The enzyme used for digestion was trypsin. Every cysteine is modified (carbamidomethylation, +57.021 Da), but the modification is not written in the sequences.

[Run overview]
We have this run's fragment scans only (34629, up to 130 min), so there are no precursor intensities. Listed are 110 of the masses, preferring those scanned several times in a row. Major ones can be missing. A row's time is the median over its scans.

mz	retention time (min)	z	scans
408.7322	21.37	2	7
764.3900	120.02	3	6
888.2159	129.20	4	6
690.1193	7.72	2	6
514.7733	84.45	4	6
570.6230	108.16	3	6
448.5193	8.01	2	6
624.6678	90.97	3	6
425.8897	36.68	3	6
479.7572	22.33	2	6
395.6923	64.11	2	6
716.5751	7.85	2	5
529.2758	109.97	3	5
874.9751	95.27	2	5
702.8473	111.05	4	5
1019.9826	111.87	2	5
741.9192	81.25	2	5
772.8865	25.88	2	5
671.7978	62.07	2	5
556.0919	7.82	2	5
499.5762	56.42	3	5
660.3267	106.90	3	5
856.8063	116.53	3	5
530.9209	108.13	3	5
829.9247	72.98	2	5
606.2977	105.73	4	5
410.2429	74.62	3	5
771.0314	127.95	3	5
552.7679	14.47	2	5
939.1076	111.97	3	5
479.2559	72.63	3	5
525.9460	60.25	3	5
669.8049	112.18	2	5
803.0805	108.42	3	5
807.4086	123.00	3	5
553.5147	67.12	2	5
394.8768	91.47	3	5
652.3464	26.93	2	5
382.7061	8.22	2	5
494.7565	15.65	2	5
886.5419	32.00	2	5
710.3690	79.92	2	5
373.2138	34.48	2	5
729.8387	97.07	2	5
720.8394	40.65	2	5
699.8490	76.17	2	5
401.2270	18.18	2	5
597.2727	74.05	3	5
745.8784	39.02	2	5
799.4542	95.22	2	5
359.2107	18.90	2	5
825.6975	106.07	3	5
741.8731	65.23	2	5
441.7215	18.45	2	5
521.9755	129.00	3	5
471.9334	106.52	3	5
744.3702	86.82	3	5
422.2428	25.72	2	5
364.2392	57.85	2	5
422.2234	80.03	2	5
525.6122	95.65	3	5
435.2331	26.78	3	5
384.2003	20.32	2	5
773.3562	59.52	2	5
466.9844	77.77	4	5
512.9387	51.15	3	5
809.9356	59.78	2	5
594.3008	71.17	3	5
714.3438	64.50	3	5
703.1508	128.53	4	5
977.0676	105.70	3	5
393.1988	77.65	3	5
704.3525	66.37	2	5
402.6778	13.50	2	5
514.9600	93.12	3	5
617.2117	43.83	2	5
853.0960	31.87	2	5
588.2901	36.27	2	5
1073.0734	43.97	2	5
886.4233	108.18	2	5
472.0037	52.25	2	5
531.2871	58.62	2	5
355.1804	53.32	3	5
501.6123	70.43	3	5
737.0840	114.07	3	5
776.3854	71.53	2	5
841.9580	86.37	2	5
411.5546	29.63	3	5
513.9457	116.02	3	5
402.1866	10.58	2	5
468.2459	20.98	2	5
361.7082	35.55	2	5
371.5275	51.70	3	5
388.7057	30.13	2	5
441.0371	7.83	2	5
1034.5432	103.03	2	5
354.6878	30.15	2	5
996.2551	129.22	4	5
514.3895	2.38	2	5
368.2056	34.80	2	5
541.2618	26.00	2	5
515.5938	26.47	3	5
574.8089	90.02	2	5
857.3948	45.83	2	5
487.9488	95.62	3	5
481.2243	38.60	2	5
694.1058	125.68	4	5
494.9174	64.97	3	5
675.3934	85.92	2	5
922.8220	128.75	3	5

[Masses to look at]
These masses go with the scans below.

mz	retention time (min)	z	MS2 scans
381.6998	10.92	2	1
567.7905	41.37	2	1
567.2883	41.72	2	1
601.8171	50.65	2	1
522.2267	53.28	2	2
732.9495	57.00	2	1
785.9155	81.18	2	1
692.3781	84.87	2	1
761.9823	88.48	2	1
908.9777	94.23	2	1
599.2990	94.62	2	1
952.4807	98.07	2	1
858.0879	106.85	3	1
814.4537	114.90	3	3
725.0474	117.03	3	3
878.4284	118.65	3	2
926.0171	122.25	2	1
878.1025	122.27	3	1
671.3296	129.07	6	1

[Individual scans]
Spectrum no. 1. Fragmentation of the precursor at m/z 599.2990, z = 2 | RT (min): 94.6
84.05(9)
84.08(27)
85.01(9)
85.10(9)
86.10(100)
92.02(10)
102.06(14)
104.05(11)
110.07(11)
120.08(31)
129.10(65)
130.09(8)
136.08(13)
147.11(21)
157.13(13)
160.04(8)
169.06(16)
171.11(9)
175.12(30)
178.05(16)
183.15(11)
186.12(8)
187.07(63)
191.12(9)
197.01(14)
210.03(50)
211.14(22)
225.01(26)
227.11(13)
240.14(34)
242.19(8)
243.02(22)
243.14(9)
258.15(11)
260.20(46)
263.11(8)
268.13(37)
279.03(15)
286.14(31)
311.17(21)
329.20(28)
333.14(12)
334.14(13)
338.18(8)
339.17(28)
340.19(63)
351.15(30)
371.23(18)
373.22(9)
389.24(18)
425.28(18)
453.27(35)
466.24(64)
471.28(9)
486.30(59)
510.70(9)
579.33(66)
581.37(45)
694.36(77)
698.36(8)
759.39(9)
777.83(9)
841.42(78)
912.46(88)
Fragment matches:
175.12 → y1 +R
338.18 → y2 +Y
466.24 → y4 +GA
579.33 → y5 +I
694.36 → y6 +D
841.42 → y7 +F
912.46 → y8 +A
187.07 → b2 +EG
286.14 → b3 +V
169.06 → b2-H2O
268.13 → b3-H2O
339.17 → b4-H2O
102.06 → a1
258.15 → a3
171.11 → int VA
263.11 → int FD
334.14 → int AFD
84.05 → imm(E-H2O)
86.10 → imm(L/I)
120.08 → imm(F)
136.08 → imm(Y)
Peptide call: EGVAFDIGAYR
Match probability: 99%

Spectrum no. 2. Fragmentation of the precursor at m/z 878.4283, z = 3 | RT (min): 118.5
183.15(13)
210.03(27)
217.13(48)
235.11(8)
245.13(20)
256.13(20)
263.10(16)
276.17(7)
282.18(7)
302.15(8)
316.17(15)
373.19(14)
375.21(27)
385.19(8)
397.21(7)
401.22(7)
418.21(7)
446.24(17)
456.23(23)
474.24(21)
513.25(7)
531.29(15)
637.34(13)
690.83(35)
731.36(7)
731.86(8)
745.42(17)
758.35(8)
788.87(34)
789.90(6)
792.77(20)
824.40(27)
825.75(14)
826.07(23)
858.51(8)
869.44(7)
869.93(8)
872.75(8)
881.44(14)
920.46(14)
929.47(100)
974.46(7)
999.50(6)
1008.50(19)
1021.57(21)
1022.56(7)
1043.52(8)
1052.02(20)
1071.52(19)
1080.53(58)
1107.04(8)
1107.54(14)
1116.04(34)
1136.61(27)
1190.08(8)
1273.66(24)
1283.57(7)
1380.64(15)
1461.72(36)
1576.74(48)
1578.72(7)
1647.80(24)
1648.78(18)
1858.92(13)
Fragment matches:
418.21 → y3 +NER
531.29 → y4 +L
745.42 → y6 +TL
858.51 → y7 +L
1021.57 → y8 +Y
1136.61 → y9 +D
1273.66 → y10 +H
637.34 → y10++
1461.72 → y12 +GM
731.36 → y12++
1576.74 → y13 +N(+0.98)
788.87 → y13++
1647.80 → y14 +A
824.40 → y14++
929.47 → y16++ +PI
1008.50 → y18++ +GT
1052.02 → y19++ +S
1080.53 → y20++ +G
1116.04 → y21++ +A
825.75 → y23+++ +PF
256.13 → b3 +TGP
474.24 → b5 +FA
920.46 → y16-H2O++
999.50 → y18-H2O++
1071.52 → y20-H2O++
1107.04 → y21-H2O++
1107.54 → y21-NH3++
385.19 → b4-H2O
456.23 → b5-H2O
513.25 → b6-H2O
758.35 → b9-H2O
446.24 → a5
872.75 → precursor-NH3+++
217.13 → int PF-CO
245.13 → int PF
282.18 → int PIA
302.15 → int GPF
316.17 → int PFA
373.19 → int GPFA
397.21 → int PIAN(+0.98)
731.86 → y12++ iso1
826.07 → y23+++ iso1
Peptide call: TGPFAGSGTPIAN(+0.98)GMHDYLTLLNER
Match probability: 99%

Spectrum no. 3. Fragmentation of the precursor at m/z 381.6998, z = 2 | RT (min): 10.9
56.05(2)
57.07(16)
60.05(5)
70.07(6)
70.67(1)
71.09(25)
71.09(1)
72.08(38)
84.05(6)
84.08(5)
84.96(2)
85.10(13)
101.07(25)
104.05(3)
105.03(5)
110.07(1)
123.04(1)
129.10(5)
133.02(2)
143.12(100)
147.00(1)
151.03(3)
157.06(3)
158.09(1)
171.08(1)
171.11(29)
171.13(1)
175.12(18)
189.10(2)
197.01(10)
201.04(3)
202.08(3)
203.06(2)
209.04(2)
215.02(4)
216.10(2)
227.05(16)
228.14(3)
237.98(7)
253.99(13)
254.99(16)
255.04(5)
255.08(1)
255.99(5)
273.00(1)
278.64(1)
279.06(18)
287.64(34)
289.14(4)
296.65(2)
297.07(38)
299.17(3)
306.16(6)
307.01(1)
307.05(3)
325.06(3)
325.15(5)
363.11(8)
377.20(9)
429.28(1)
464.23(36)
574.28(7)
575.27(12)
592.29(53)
Fragment matches:
175.12 → y1 +R
306.16 → y2 +M
377.20 → y3 +A
464.23 → y4 +S
592.29 → y5 +Q
296.65 → y5++
171.11 → b2 +AV
299.17 → b3 +Q
158.09 → y1-NH3
289.14 → y2-NH3
574.28 → y5-H2O
575.27 → y5-NH3
287.64 → y5-H2O++
143.12 → a2
216.10 → int QS
228.14 → int VQ
60.05 → imm(S)
72.08 → imm(V)
84.05 → imm(Q-NH3)
101.07 → imm(Q)
104.05 → imm(M)
Peptide call: AVQSAMR
Match probability: 99%

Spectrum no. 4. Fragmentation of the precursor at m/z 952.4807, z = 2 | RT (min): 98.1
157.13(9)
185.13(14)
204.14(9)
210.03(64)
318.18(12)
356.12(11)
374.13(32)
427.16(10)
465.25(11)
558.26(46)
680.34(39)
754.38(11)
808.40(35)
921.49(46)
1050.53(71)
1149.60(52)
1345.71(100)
Fragment matches: no ion series assigned
Peptide call: none found

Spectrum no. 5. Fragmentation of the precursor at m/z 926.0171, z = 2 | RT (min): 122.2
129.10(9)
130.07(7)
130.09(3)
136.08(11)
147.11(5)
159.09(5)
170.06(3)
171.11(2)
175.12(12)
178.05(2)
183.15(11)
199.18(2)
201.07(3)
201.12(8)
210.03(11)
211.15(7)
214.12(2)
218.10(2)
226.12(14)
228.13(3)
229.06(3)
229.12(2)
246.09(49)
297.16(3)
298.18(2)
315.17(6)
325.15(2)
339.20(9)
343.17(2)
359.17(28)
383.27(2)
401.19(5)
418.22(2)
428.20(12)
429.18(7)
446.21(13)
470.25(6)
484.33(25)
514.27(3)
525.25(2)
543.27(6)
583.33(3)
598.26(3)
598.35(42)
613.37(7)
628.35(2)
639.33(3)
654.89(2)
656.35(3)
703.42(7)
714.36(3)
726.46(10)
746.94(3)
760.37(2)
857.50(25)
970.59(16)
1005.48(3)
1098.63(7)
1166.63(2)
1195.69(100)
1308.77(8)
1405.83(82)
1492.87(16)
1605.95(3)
Fragment matches:
175.12 → y1 +R
484.33 → y4 +PLV
613.37 → y5 +E
726.46 → y6 +L
857.50 → y7 +M
970.59 → y8 +I
1098.63 → y9 +Q
1195.69 → y10 +P
598.35 → y10++
1308.77 → y11 +L
654.89 → y11++
1405.83 → y12 +P
703.42 → y12++
1492.87 → y13 +S
746.94 → y13++
1605.95 → y14 +L
246.09 → b2 +MN
359.17 → b3 +L
446.21 → b4 +S
543.27 → b5 +P
656.35 → b6 +L
229.06 → b2-NH3
428.20 → b4-H2O
429.18 → b4-NH3
525.25 → b5-H2O
639.33 → b6-NH3
218.10 → a2
628.35 → a6
183.15 → int PL-CO
201.12 → int LS
211.15 → int PL
226.12 → int PQ
228.13 → int NL
297.16 → int NLS-H2O
298.18 → int LSP
315.17 → int NLS
339.20 → int LPQ
470.25 → int PQIM
583.33 → int PQIML
Peptide call: MNLSPLPQIMLEPLVR
Match probability: 99%

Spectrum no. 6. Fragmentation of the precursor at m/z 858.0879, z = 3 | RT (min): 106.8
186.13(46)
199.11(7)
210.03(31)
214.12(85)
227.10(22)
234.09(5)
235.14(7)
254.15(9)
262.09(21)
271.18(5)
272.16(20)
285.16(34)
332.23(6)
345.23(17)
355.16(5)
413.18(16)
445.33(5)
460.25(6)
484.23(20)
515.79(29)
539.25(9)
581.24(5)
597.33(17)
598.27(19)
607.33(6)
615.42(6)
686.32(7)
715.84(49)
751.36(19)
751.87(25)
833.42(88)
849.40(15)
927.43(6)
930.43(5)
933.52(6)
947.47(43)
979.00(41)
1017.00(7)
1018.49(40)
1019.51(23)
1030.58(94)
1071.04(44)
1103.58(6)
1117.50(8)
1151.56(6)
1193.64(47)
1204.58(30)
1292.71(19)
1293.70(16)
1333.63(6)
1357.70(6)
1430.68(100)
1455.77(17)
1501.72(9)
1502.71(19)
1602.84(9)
Fragment matches:
332.23 → y3 +GKK
615.42 → y6 +GLI
933.52 → y9 +SCA
1030.58 → y10 +P
515.79 → y10++
1193.64 → y11 +Y
597.33 → y11++
1292.71 → y12 +V
1455.77 → y13 +Y
1602.84 → y14 +F
979.00 → y18++
1071.04 → y20++ +PS
272.16 → b3 +GIT
1117.50 → b11
254.15 → b3-H2O
598.27 → b6-H2O
1204.58 → b23-H2O++
355.16 → int PEGA
539.25 → int PSPEGA
Peptide call: GITCPSPEGAFYVYPSCAGLIGKK
Match probability: 90%

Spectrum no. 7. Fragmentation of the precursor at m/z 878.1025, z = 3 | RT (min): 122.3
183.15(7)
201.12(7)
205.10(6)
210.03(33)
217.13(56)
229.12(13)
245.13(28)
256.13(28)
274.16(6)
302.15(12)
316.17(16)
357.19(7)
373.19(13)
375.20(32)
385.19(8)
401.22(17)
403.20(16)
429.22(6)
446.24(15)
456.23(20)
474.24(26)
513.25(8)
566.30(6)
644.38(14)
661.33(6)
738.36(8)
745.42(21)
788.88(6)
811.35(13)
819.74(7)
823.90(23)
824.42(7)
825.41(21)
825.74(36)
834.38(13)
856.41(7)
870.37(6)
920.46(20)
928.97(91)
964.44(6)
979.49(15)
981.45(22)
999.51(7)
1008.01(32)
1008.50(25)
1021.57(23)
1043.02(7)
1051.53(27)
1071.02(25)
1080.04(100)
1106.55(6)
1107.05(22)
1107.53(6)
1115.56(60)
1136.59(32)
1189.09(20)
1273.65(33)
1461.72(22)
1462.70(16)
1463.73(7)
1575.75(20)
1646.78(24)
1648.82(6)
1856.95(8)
Compared with scan 2, the neutral mass is about 0.98 Da lighter. The peaks in common include scan 2's b3, b5, y6, y8, y9, y10 and y12. Shifted by that mass, divided by the ion's charge: scan 2's y13 to 1575.75, y14 to 1646.78, y14++ to 823.90, y16++ to 928.97, y18++ to 1008.01.
Fragment matches:
644.38 → y5
745.42 → y6 +T
1021.57 → y8 +YL
1136.59 → y9 +D
1273.65 → y10 +H
1461.72 → y12 +GM
1575.75 → y13 +N
1646.78 → y14 +A
823.90 → y14++
1856.95 → y16 +PI
928.97 → y16++
979.49 → y17++ +T
1008.01 → y18++ +G
1051.53 → y19++ +S
1080.04 → y20++ +G
1115.56 → y21++ +A
1189.09 → y22++ +F
825.41 → y23+++ +P
256.13 → b3 +TGP
403.20 → b4 +F
474.24 → b5 +A
920.46 → y16-NH3++
999.51 → y18-NH3++
1043.02 → y19-NH3++
1071.02 → y20-H2O++
1106.55 → y21-H2O++
1107.05 → y21-NH3++
385.19 → b4-H2O
456.23 → b5-H2O
513.25 → b6-H2O
375.20 → a4
446.24 → a5
217.13 → int PF-CO
245.13 → int PF
302.15 → int GPF
316.17 → int PFA
373.19 → int GPFA
Peptide call: TGPFAGSGTPIANGMHDYLTLLNER
Match probability: 99%

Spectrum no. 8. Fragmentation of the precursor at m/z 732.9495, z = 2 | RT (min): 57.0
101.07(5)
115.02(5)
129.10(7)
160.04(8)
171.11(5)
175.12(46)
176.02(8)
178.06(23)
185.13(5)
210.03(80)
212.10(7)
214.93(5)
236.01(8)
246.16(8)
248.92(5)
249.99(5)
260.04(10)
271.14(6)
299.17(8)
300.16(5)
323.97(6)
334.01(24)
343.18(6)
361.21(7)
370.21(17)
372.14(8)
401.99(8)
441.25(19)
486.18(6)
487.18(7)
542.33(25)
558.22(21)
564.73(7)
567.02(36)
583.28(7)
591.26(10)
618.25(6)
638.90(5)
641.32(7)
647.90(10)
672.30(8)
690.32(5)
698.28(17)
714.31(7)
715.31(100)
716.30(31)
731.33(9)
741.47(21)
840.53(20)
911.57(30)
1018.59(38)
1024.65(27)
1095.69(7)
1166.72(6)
Fragment matches:
542.33 → y6
741.47 → y8 +AK
840.53 → y9 +V
911.57 → y10 +A
1024.65 → y11 +I
1095.69 → y12 +A
1166.72 → y13 +A
647.90 → y14++ +Q
171.11 → b2 +AV
299.17 → b3 +Q
370.21 → b4 +A
441.25 → b5 +A
129.10 → y1-H2O
271.14 → int QAA
101.07 → imm(Q)
Peptide call: AVQAAIAVAKPGVAAK
Match probability: 99%

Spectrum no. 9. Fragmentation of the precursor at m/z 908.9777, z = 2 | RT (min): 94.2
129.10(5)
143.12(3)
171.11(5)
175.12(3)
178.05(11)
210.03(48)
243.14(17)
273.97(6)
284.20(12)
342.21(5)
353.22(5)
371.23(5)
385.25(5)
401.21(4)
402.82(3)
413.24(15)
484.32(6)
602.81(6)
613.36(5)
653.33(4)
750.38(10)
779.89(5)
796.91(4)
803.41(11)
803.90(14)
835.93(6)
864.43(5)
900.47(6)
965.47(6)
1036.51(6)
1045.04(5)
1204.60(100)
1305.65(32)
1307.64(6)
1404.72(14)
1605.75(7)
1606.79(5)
Fragment matches:
175.12 → y1 +R
653.33 → y5
750.38 → y6 +P
864.43 → y7 +N
965.47 → y8 +T
1036.51 → y9 +A
1204.60 → y11 +PA
602.81 → y11++
1305.65 → y12 +T
1404.72 → y13 +V
171.11 → b2 +GI
284.20 → b3 +L
413.24 → b4 +E
613.36 → b6 +VT
143.12 → a2
385.25 → a4
900.47 → precursor-NH3++
243.14 → int LE
342.21 → int LEV
Peptide call: GILEVTPAATNPTFTER
Match probability: 99%

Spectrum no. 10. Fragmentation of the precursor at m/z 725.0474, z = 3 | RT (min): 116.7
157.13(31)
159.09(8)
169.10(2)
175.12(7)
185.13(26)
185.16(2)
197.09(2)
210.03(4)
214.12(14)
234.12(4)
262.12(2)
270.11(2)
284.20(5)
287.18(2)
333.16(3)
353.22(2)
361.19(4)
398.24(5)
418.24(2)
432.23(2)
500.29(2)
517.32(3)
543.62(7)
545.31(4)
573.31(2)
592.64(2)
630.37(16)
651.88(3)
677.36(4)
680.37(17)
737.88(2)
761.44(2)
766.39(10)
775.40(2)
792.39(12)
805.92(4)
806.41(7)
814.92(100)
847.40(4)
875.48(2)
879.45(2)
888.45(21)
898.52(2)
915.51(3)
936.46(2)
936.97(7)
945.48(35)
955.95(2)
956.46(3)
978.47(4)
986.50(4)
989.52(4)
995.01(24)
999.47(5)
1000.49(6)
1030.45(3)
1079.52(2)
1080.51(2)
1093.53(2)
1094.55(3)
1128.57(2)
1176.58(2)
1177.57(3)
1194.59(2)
Fragment matches:
175.12 → y1 +R
287.18 → y4++ +LRE
630.37 → y5 +G
915.51 → y8 +GLD
573.31 → y10++ +TE
680.37 → y12++ +TI
737.88 → y13++ +D
766.39 → y14++ +G
814.92 → y15++ +P
888.45 → y16++ +F
945.48 → y17++ +N
995.01 → y18++ +V
185.13 → b2 +AI
284.20 → b3 +V
398.24 → b4 +N
545.31 → b5 +F
1128.57 → y10-NH3
805.92 → y15-H2O++
806.41 → y15-NH3++
879.45 → y16-H2O++
936.46 → y17-H2O++
936.97 → y17-NH3++
986.50 → y18-NH3++
157.13 → a2
517.32 → a5
214.12 → int VN
234.12 → int NF-CO
262.12 → int NF
270.11 → int PGD
361.19 → int VNF
Peptide call: AIVNFPGDTITEGLDGLRER
Match probability: 99%

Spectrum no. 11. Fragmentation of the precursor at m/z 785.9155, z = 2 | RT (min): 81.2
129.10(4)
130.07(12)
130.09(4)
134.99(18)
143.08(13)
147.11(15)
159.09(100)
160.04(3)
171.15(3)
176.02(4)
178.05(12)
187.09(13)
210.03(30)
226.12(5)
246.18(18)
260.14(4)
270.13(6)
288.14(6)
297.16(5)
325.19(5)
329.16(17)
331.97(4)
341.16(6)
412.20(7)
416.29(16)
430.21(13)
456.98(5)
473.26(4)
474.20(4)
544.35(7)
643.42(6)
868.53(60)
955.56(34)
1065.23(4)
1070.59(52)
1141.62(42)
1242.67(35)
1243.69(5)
Fragment matches:
147.11 → y1 +K
246.18 → y2 +V
416.29 → y4 +GI
544.35 → y5 +Q
643.42 → y6 +V
868.53 → y8 +PQ
955.56 → y9 +S
1070.59 → y10 +D
1141.62 → y11 +A
1242.67 → y12 +T
143.08 → b2 +AA
329.16 → b3 +W
430.21 → b4 +T
129.10 → y1-H2O
130.09 → y1-NH3
412.20 → b4-H2O
226.12 → int PQ
260.14 → int WT-CO
270.13 → int WT-H2O
288.14 → int WT
325.19 → int PQV
474.20 → int WTAD
159.09 → imm(W)
Peptide call: AAWTADSPQVQGIVK
Match probability: 99%

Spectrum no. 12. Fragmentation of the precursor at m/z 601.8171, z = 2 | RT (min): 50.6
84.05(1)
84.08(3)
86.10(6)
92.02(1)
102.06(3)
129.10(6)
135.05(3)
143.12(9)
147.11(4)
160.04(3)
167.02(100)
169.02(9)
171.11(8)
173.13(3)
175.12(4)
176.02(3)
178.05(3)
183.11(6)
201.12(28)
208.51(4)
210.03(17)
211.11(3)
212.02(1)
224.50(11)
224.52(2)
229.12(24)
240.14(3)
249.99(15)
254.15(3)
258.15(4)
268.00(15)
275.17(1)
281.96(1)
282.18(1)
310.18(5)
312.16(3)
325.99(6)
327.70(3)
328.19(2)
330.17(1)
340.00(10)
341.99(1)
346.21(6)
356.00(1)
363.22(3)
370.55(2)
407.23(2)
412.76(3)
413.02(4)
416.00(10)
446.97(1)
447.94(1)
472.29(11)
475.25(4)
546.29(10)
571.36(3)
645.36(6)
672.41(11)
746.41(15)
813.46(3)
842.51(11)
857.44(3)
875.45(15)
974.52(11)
Fragment matches:
147.11 → y1 +K
275.17 → y2 +Q
346.21 → y3 +A
475.25 → y4 +E
546.29 → y5 +A
645.36 → y6 +V
746.41 → y7 +T
875.45 → y8 +E
974.52 → y9 +V
229.12 → b2 +EV
328.19 → b3 +V
857.44 → b8
129.10 → y1-H2O
258.15 → y2-NH3
211.11 → b2-H2O
310.18 → b3-H2O
102.06 → a1
201.12 → a2
312.16 → int VET-H2O
330.17 → int VET
84.05 → imm(E-H2O)
84.08 → imm(K-NH3)
Peptide call: EVVETVAEAQK
Match probability: 99%

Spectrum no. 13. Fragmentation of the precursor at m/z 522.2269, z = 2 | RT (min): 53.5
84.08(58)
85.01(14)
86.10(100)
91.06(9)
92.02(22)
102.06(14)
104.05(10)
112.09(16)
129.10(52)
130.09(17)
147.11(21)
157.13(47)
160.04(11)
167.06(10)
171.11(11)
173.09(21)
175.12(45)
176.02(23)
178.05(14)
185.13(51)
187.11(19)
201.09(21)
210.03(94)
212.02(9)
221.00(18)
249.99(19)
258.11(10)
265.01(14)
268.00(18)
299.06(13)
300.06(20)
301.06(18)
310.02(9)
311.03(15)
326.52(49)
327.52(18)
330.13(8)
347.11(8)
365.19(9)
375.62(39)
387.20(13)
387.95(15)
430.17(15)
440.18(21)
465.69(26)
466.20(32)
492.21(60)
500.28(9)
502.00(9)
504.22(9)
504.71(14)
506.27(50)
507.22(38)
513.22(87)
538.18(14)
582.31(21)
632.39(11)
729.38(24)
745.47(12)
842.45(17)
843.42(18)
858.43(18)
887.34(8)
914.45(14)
Fragment matches: no ion series assigned
Peptide call: no peptide assigned

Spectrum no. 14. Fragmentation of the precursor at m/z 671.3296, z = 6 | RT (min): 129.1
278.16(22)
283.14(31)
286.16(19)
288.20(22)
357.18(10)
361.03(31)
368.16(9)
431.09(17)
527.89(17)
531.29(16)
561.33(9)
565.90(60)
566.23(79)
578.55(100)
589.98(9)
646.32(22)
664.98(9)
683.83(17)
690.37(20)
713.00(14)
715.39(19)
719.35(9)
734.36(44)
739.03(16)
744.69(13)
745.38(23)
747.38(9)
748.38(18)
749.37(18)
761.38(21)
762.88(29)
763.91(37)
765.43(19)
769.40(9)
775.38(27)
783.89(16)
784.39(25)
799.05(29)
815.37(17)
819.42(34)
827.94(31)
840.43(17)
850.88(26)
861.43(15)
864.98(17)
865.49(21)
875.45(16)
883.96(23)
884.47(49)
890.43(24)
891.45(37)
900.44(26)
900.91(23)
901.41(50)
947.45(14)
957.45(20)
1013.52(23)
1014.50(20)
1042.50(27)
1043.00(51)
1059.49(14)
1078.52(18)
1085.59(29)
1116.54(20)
Fragment matches: no ion series assigned
Peptide call: unassigned

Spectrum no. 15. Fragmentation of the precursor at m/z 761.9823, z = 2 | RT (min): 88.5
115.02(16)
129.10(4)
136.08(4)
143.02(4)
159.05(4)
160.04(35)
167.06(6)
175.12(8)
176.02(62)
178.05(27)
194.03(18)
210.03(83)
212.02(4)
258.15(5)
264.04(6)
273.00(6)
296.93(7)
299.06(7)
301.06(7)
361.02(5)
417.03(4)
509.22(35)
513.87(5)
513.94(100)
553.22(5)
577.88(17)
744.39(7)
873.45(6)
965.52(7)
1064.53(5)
Fragment matches: no ion series assigned
Peptide call: no confident match

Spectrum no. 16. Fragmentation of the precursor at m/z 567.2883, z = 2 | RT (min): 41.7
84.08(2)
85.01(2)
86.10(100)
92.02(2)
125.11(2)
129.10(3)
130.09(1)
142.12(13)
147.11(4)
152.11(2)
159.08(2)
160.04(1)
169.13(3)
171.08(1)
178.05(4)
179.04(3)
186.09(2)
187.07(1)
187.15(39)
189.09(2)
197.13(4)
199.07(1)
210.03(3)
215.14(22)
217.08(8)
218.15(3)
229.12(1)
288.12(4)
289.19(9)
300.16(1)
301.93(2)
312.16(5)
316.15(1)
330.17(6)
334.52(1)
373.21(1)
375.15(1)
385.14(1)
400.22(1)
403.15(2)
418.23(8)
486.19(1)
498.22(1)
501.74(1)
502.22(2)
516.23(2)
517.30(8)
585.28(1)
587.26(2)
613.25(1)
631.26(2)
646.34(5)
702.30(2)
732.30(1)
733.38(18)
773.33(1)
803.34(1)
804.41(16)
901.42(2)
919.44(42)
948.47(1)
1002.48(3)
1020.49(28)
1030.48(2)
Fragment matches:
147.11 → y1 +K
218.15 → y2 +A
289.19 → y3 +A
418.23 → y4 +E
517.30 → y5 +V
646.34 → y6 +E
733.38 → y7 +S
804.41 → y8 +A
919.44 → y9 +D
1020.49 → y10 +T
215.14 → b2 +IT
330.17 → b3 +D
129.10 → y1-H2O
130.09 → y1-NH3
400.22 → y4-H2O
901.42 → y9-H2O
1002.48 → y10-H2O
501.74 → y10-H2O++
197.13 → b2-H2O
312.16 → b3-H2O
187.15 → a2
159.08 → int AS
187.07 → int DA
189.09 → int TD-CO
199.07 → int TD-H2O
217.08 → int TD
229.12 → int EV
288.12 → int TDA
300.16 → int VEA
316.15 → int SEV
375.15 → int TDAS
403.15 → int DASE
84.08 → imm(K-NH3)
86.10 → imm(L/I)
Peptide call: ITDASEVEAAK
Match probability: 99%

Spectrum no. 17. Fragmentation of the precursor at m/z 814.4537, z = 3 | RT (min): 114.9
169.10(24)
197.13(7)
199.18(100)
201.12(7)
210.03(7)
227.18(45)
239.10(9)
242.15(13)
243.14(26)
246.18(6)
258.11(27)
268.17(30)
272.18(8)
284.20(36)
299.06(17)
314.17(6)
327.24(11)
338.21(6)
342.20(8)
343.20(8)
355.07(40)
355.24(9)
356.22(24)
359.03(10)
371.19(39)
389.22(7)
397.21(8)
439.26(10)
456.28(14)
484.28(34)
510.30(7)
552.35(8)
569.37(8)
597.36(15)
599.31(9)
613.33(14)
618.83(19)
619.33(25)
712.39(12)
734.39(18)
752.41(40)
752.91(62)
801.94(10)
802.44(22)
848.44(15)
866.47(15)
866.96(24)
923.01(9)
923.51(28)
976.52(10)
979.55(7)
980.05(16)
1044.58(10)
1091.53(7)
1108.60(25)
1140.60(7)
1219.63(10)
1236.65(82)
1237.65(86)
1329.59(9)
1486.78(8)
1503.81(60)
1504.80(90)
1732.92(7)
Fragment matches:
246.18 → y2 +VK
734.39 → y6
848.44 → y7 +N
976.52 → y8 +K
1236.65 → y10 +PY
618.83 → y10++
1503.81 → y13 +PAV
752.41 → y13++
801.94 → y14++ +V
866.47 → y15++ +E
923.01 → y16++ +I
979.55 → y17++ +L
227.18 → b2 +LL
284.20 → b3 +G
355.24 → b4 +A
484.28 → b5 +E
597.36 → b6 +L
1219.63 → y10-NH3
1486.78 → y13-NH3
199.18 → a2
327.24 → a4
456.28 → a5
569.37 → a6
242.15 → int LGA
258.11 → int GAE
268.17 → int VPA
314.17 → int AEL
338.21 → int ELI-H2O
342.20 → int IEV
356.22 → int ELI
371.19 → int LGAE
389.22 → int PYK
397.21 → int EVPA
439.26 → int IEVP
619.33 → y10++ iso1
752.91 → y13++ iso1
866.96 → y15++ iso1
980.05 → y17++ iso1
1237.65 → y10 iso1
1504.80 → y13 iso1
Peptide call: LLGAELIEVPAVPYKNPNNYVK
Match probability: 99%

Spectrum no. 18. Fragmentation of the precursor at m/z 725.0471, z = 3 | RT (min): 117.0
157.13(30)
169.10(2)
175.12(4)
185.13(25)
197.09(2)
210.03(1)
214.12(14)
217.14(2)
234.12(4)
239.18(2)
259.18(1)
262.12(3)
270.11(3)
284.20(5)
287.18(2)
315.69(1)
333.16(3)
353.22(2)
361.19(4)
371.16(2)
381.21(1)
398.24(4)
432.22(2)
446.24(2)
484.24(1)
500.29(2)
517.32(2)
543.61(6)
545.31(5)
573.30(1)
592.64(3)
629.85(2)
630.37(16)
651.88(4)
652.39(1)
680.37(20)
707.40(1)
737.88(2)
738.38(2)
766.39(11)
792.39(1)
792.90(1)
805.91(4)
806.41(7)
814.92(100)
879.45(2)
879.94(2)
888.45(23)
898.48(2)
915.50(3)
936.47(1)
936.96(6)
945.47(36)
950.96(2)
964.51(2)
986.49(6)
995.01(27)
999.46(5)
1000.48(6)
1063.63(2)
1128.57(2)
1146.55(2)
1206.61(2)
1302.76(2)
Same precursor as scan 10 and at about the same time. Recurring here: that scan's y10++, y12++, y13++, y14++, y15++, y16++, y17++ and y18++.
Fragment matches:
175.12 → y1 +R
287.18 → y4++ +LRE
630.37 → y5 +G
315.69 → y5++
915.50 → y8 +GLD
573.30 → y10++ +TE
629.85 → y11++ +I
680.37 → y12++ +T
737.88 → y13++ +D
766.39 → y14++ +G
814.92 → y15++ +P
888.45 → y16++ +F
945.47 → y17++ +N
995.01 → y18++ +V
185.13 → b2 +AI
284.20 → b3 +V
398.24 → b4 +N
545.31 → b5 +F
898.48 → y8-NH3
1128.57 → y10-NH3
805.91 → y15-H2O++
806.41 → y15-NH3++
879.45 → y16-H2O++
879.94 → y16-NH3++
936.47 → y17-H2O++
936.96 → y17-NH3++
986.49 → y18-NH3++
381.21 → b4-NH3
157.13 → a2
517.32 → a5
214.12 → int VN
234.12 → int NF-CO
262.12 → int NF
270.11 → int PGD
361.19 → int VNF
371.16 → int PGDT
484.24 → int PGDTI
738.38 → y13++ iso1
Peptide call: AIVNFPGDTITEGLDGLRER
Match probability: 99%

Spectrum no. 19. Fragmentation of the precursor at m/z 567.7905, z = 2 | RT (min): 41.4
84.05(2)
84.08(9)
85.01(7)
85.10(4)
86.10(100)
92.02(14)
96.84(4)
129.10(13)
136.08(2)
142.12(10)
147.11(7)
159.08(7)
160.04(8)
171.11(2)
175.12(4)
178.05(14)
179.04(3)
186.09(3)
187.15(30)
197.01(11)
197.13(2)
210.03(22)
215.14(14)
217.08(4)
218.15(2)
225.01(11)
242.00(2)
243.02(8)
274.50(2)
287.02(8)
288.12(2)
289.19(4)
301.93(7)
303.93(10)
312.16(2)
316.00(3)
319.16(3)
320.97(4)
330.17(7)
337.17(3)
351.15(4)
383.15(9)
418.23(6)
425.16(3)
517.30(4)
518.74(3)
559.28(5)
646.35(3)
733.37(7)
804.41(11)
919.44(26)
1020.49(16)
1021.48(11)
Fragment matches:
147.11 → y1 +K
218.15 → y2 +A
289.19 → y3 +A
418.23 → y4 +E
517.30 → y5 +V
646.35 → y6 +E
733.37 → y7 +S
804.41 → y8 +A
919.44 → y9 +D
1020.49 → y10 +T
215.14 → b2 +IT
330.17 → b3 +D
129.10 → y1-H2O
197.13 → b2-H2O
312.16 → b3-H2O
187.15 → a2
159.08 → int AS
217.08 → int TD
288.12 → int TDA
84.05 → imm(E-H2O)
84.08 → imm(K-NH3)
86.10 → imm(L/I)
Peptide call: ITDASEVEAAK via the M+1 peak
Match probability: 99%

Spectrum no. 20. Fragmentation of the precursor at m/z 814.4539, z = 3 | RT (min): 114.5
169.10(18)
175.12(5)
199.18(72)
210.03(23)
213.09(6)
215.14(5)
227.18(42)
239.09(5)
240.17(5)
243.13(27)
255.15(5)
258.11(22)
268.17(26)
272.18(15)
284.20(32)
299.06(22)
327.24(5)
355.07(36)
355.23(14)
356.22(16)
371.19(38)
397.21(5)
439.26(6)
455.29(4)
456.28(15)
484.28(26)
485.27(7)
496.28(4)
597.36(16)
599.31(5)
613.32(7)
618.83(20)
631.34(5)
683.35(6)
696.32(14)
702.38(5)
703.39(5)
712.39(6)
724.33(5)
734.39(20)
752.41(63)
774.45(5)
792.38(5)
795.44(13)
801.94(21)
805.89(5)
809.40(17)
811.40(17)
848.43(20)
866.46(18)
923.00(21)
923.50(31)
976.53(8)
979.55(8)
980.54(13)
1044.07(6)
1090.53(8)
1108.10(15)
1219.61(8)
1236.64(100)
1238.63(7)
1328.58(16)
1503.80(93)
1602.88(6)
The same precursor as scan 17 and at about the same time. Recurring here: scan 17's y10, y10++, y13, y13++, y14++, y15++, y16++ and y17++.
Fragment matches:
734.39 → y6
848.43 → y7 +N
976.53 → y8 +K
1236.64 → y10 +PY
618.83 → y10++
1503.80 → y13 +PAV
752.41 → y13++
1602.88 → y14 +V
801.94 → y14++
866.46 → y15++ +E
923.00 → y16++ +I
979.55 → y17++ +L
1044.07 → y18++ +E
1108.10 → y20++ +GA
227.18 → b2 +LL
284.20 → b3 +G
355.23 → b4 +A
484.28 → b5 +E
597.36 → b6 +L
1219.61 → y10-NH3
199.18 → a2
327.24 → a4
456.28 → a5
169.10 → int PA
215.14 → int EL-CO
243.13 → int EL
258.11 → int GAE
268.17 → int VPA
356.22 → int ELI
371.19 → int LGAE
397.21 → int EVPA
439.26 → int IEVP
455.29 → int LIEV
923.50 → y16++ iso1
Peptide call: LLGAELIEVPAVPYKNPNNYVK
Match probability: 99%

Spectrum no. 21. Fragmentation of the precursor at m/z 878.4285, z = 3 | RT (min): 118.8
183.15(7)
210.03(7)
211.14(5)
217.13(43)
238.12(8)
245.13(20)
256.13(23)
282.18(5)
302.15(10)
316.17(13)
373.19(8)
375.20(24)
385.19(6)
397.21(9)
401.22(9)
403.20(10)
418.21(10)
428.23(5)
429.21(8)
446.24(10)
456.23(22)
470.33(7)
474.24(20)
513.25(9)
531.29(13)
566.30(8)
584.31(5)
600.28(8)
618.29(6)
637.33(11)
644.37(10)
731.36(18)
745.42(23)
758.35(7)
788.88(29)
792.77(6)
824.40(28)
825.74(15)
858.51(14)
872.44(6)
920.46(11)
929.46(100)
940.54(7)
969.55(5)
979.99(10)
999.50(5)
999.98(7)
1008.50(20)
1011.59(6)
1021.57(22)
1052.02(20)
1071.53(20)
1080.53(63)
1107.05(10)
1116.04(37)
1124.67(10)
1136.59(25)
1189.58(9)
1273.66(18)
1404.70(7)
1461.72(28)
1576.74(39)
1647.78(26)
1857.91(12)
Same precursor as scan 2 and at about the same time. The peaks in common include that scan's y14, y14++, y16++, y18++, y19++, y20++, y21++ and y23+++.
Fragment matches:
418.21 → y3 +NER
531.29 → y4 +L
644.37 → y5 +L
745.42 → y6 +T
858.51 → y7 +L
1021.57 → y8 +Y
1136.59 → y9 +D
1273.66 → y10 +H
637.33 → y10++
1404.70 → y11 +M
1461.72 → y12 +G
731.36 → y12++
1576.74 → y13 +N(+0.98)
788.88 → y13++
1647.78 → y14 +A
824.40 → y14++
1857.91 → y16 +PI
929.46 → y16++
979.99 → y17++ +T
1008.50 → y18++ +G
1052.02 → y19++ +S
1080.53 → y20++ +G
1116.04 → y21++ +A
1189.58 → y22++ +F
825.74 → y23+++ +P
256.13 → b3 +TGP
403.20 → b4 +F
474.24 → b5 +A
618.29 → b7 +GS
920.46 → y16-H2O++
999.50 → y18-H2O++
999.98 → y18-NH3++
1071.53 → y20-H2O++
1107.05 → y21-H2O++
238.12 → b3-H2O
385.19 → b4-H2O
456.23 → b5-H2O
513.25 → b6-H2O
600.28 → b7-H2O
758.35 → b9-H2O
375.20 → a4
446.24 → a5
183.15 → int PI-CO
211.14 → int PI
217.13 → int PF-CO
245.13 → int PF
282.18 → int PIA
302.15 → int GPF
316.17 → int PFA
373.19 → int GPFA
397.21 → int PIAN(+0.98)
Peptide call: TGPFAGSGTPIAN(+0.98)GMHDYLTLLNER
Match probability: 99%

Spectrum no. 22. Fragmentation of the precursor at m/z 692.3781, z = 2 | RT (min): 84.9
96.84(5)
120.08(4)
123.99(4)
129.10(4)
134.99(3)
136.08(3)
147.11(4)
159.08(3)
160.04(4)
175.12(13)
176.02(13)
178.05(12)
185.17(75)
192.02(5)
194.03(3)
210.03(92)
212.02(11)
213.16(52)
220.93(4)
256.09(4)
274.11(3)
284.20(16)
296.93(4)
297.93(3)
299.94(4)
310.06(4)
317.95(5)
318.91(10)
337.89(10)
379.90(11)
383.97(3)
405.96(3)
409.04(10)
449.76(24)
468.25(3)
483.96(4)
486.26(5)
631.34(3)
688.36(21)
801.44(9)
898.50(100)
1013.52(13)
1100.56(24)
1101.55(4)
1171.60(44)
Fragment matches:
175.12 → y1 +R
631.34 → y5
688.36 → y6 +G
801.44 → y7 +I
898.50 → y8 +P
449.76 → y8++
1100.56 → y10 +SD
1171.60 → y11 +A
213.16 → b2 +LV
284.20 → b3 +A
486.26 → b5 +SD
468.25 → b5-H2O
185.17 → a2
159.08 → int AS
256.09 → int ASD-H2O
274.11 → int ASD
Peptide call: LVASDPIGEDVIR
Match probability: 99%

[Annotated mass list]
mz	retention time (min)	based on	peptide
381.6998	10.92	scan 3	AVQSAMR
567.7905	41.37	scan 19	ITDASEVEAAK via the M+1 peak
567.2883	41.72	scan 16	ITDASEVEAAK
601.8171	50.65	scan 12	EVVETVAEAQK
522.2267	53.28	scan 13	not assigned
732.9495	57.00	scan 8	AVQAAIAVAKPGVAAK
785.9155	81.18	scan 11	AAWTADSPQVQGIVK
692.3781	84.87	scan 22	LVASDPIGEDVIR
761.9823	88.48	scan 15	not assigned
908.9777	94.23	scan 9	GILEVTPAATNPTFTER
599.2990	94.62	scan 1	EGVAFDIGAYR
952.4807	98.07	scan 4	not assigned
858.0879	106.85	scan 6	GITCPSPEGAFYVYPSCAGLIGKK
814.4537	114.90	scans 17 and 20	LLGAELIEVPAVPYKNPNNYVK
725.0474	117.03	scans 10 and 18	AIVNFPGDTITEGLDGLRER
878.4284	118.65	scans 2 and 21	TGPFAGSGTPIAN(+0.98)GMHDYLTLLNER
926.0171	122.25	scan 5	MNLSPLPQIMLEPLVR
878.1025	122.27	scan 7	TGPFAGSGTPIANGMHDYLTLLNER
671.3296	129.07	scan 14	not assigned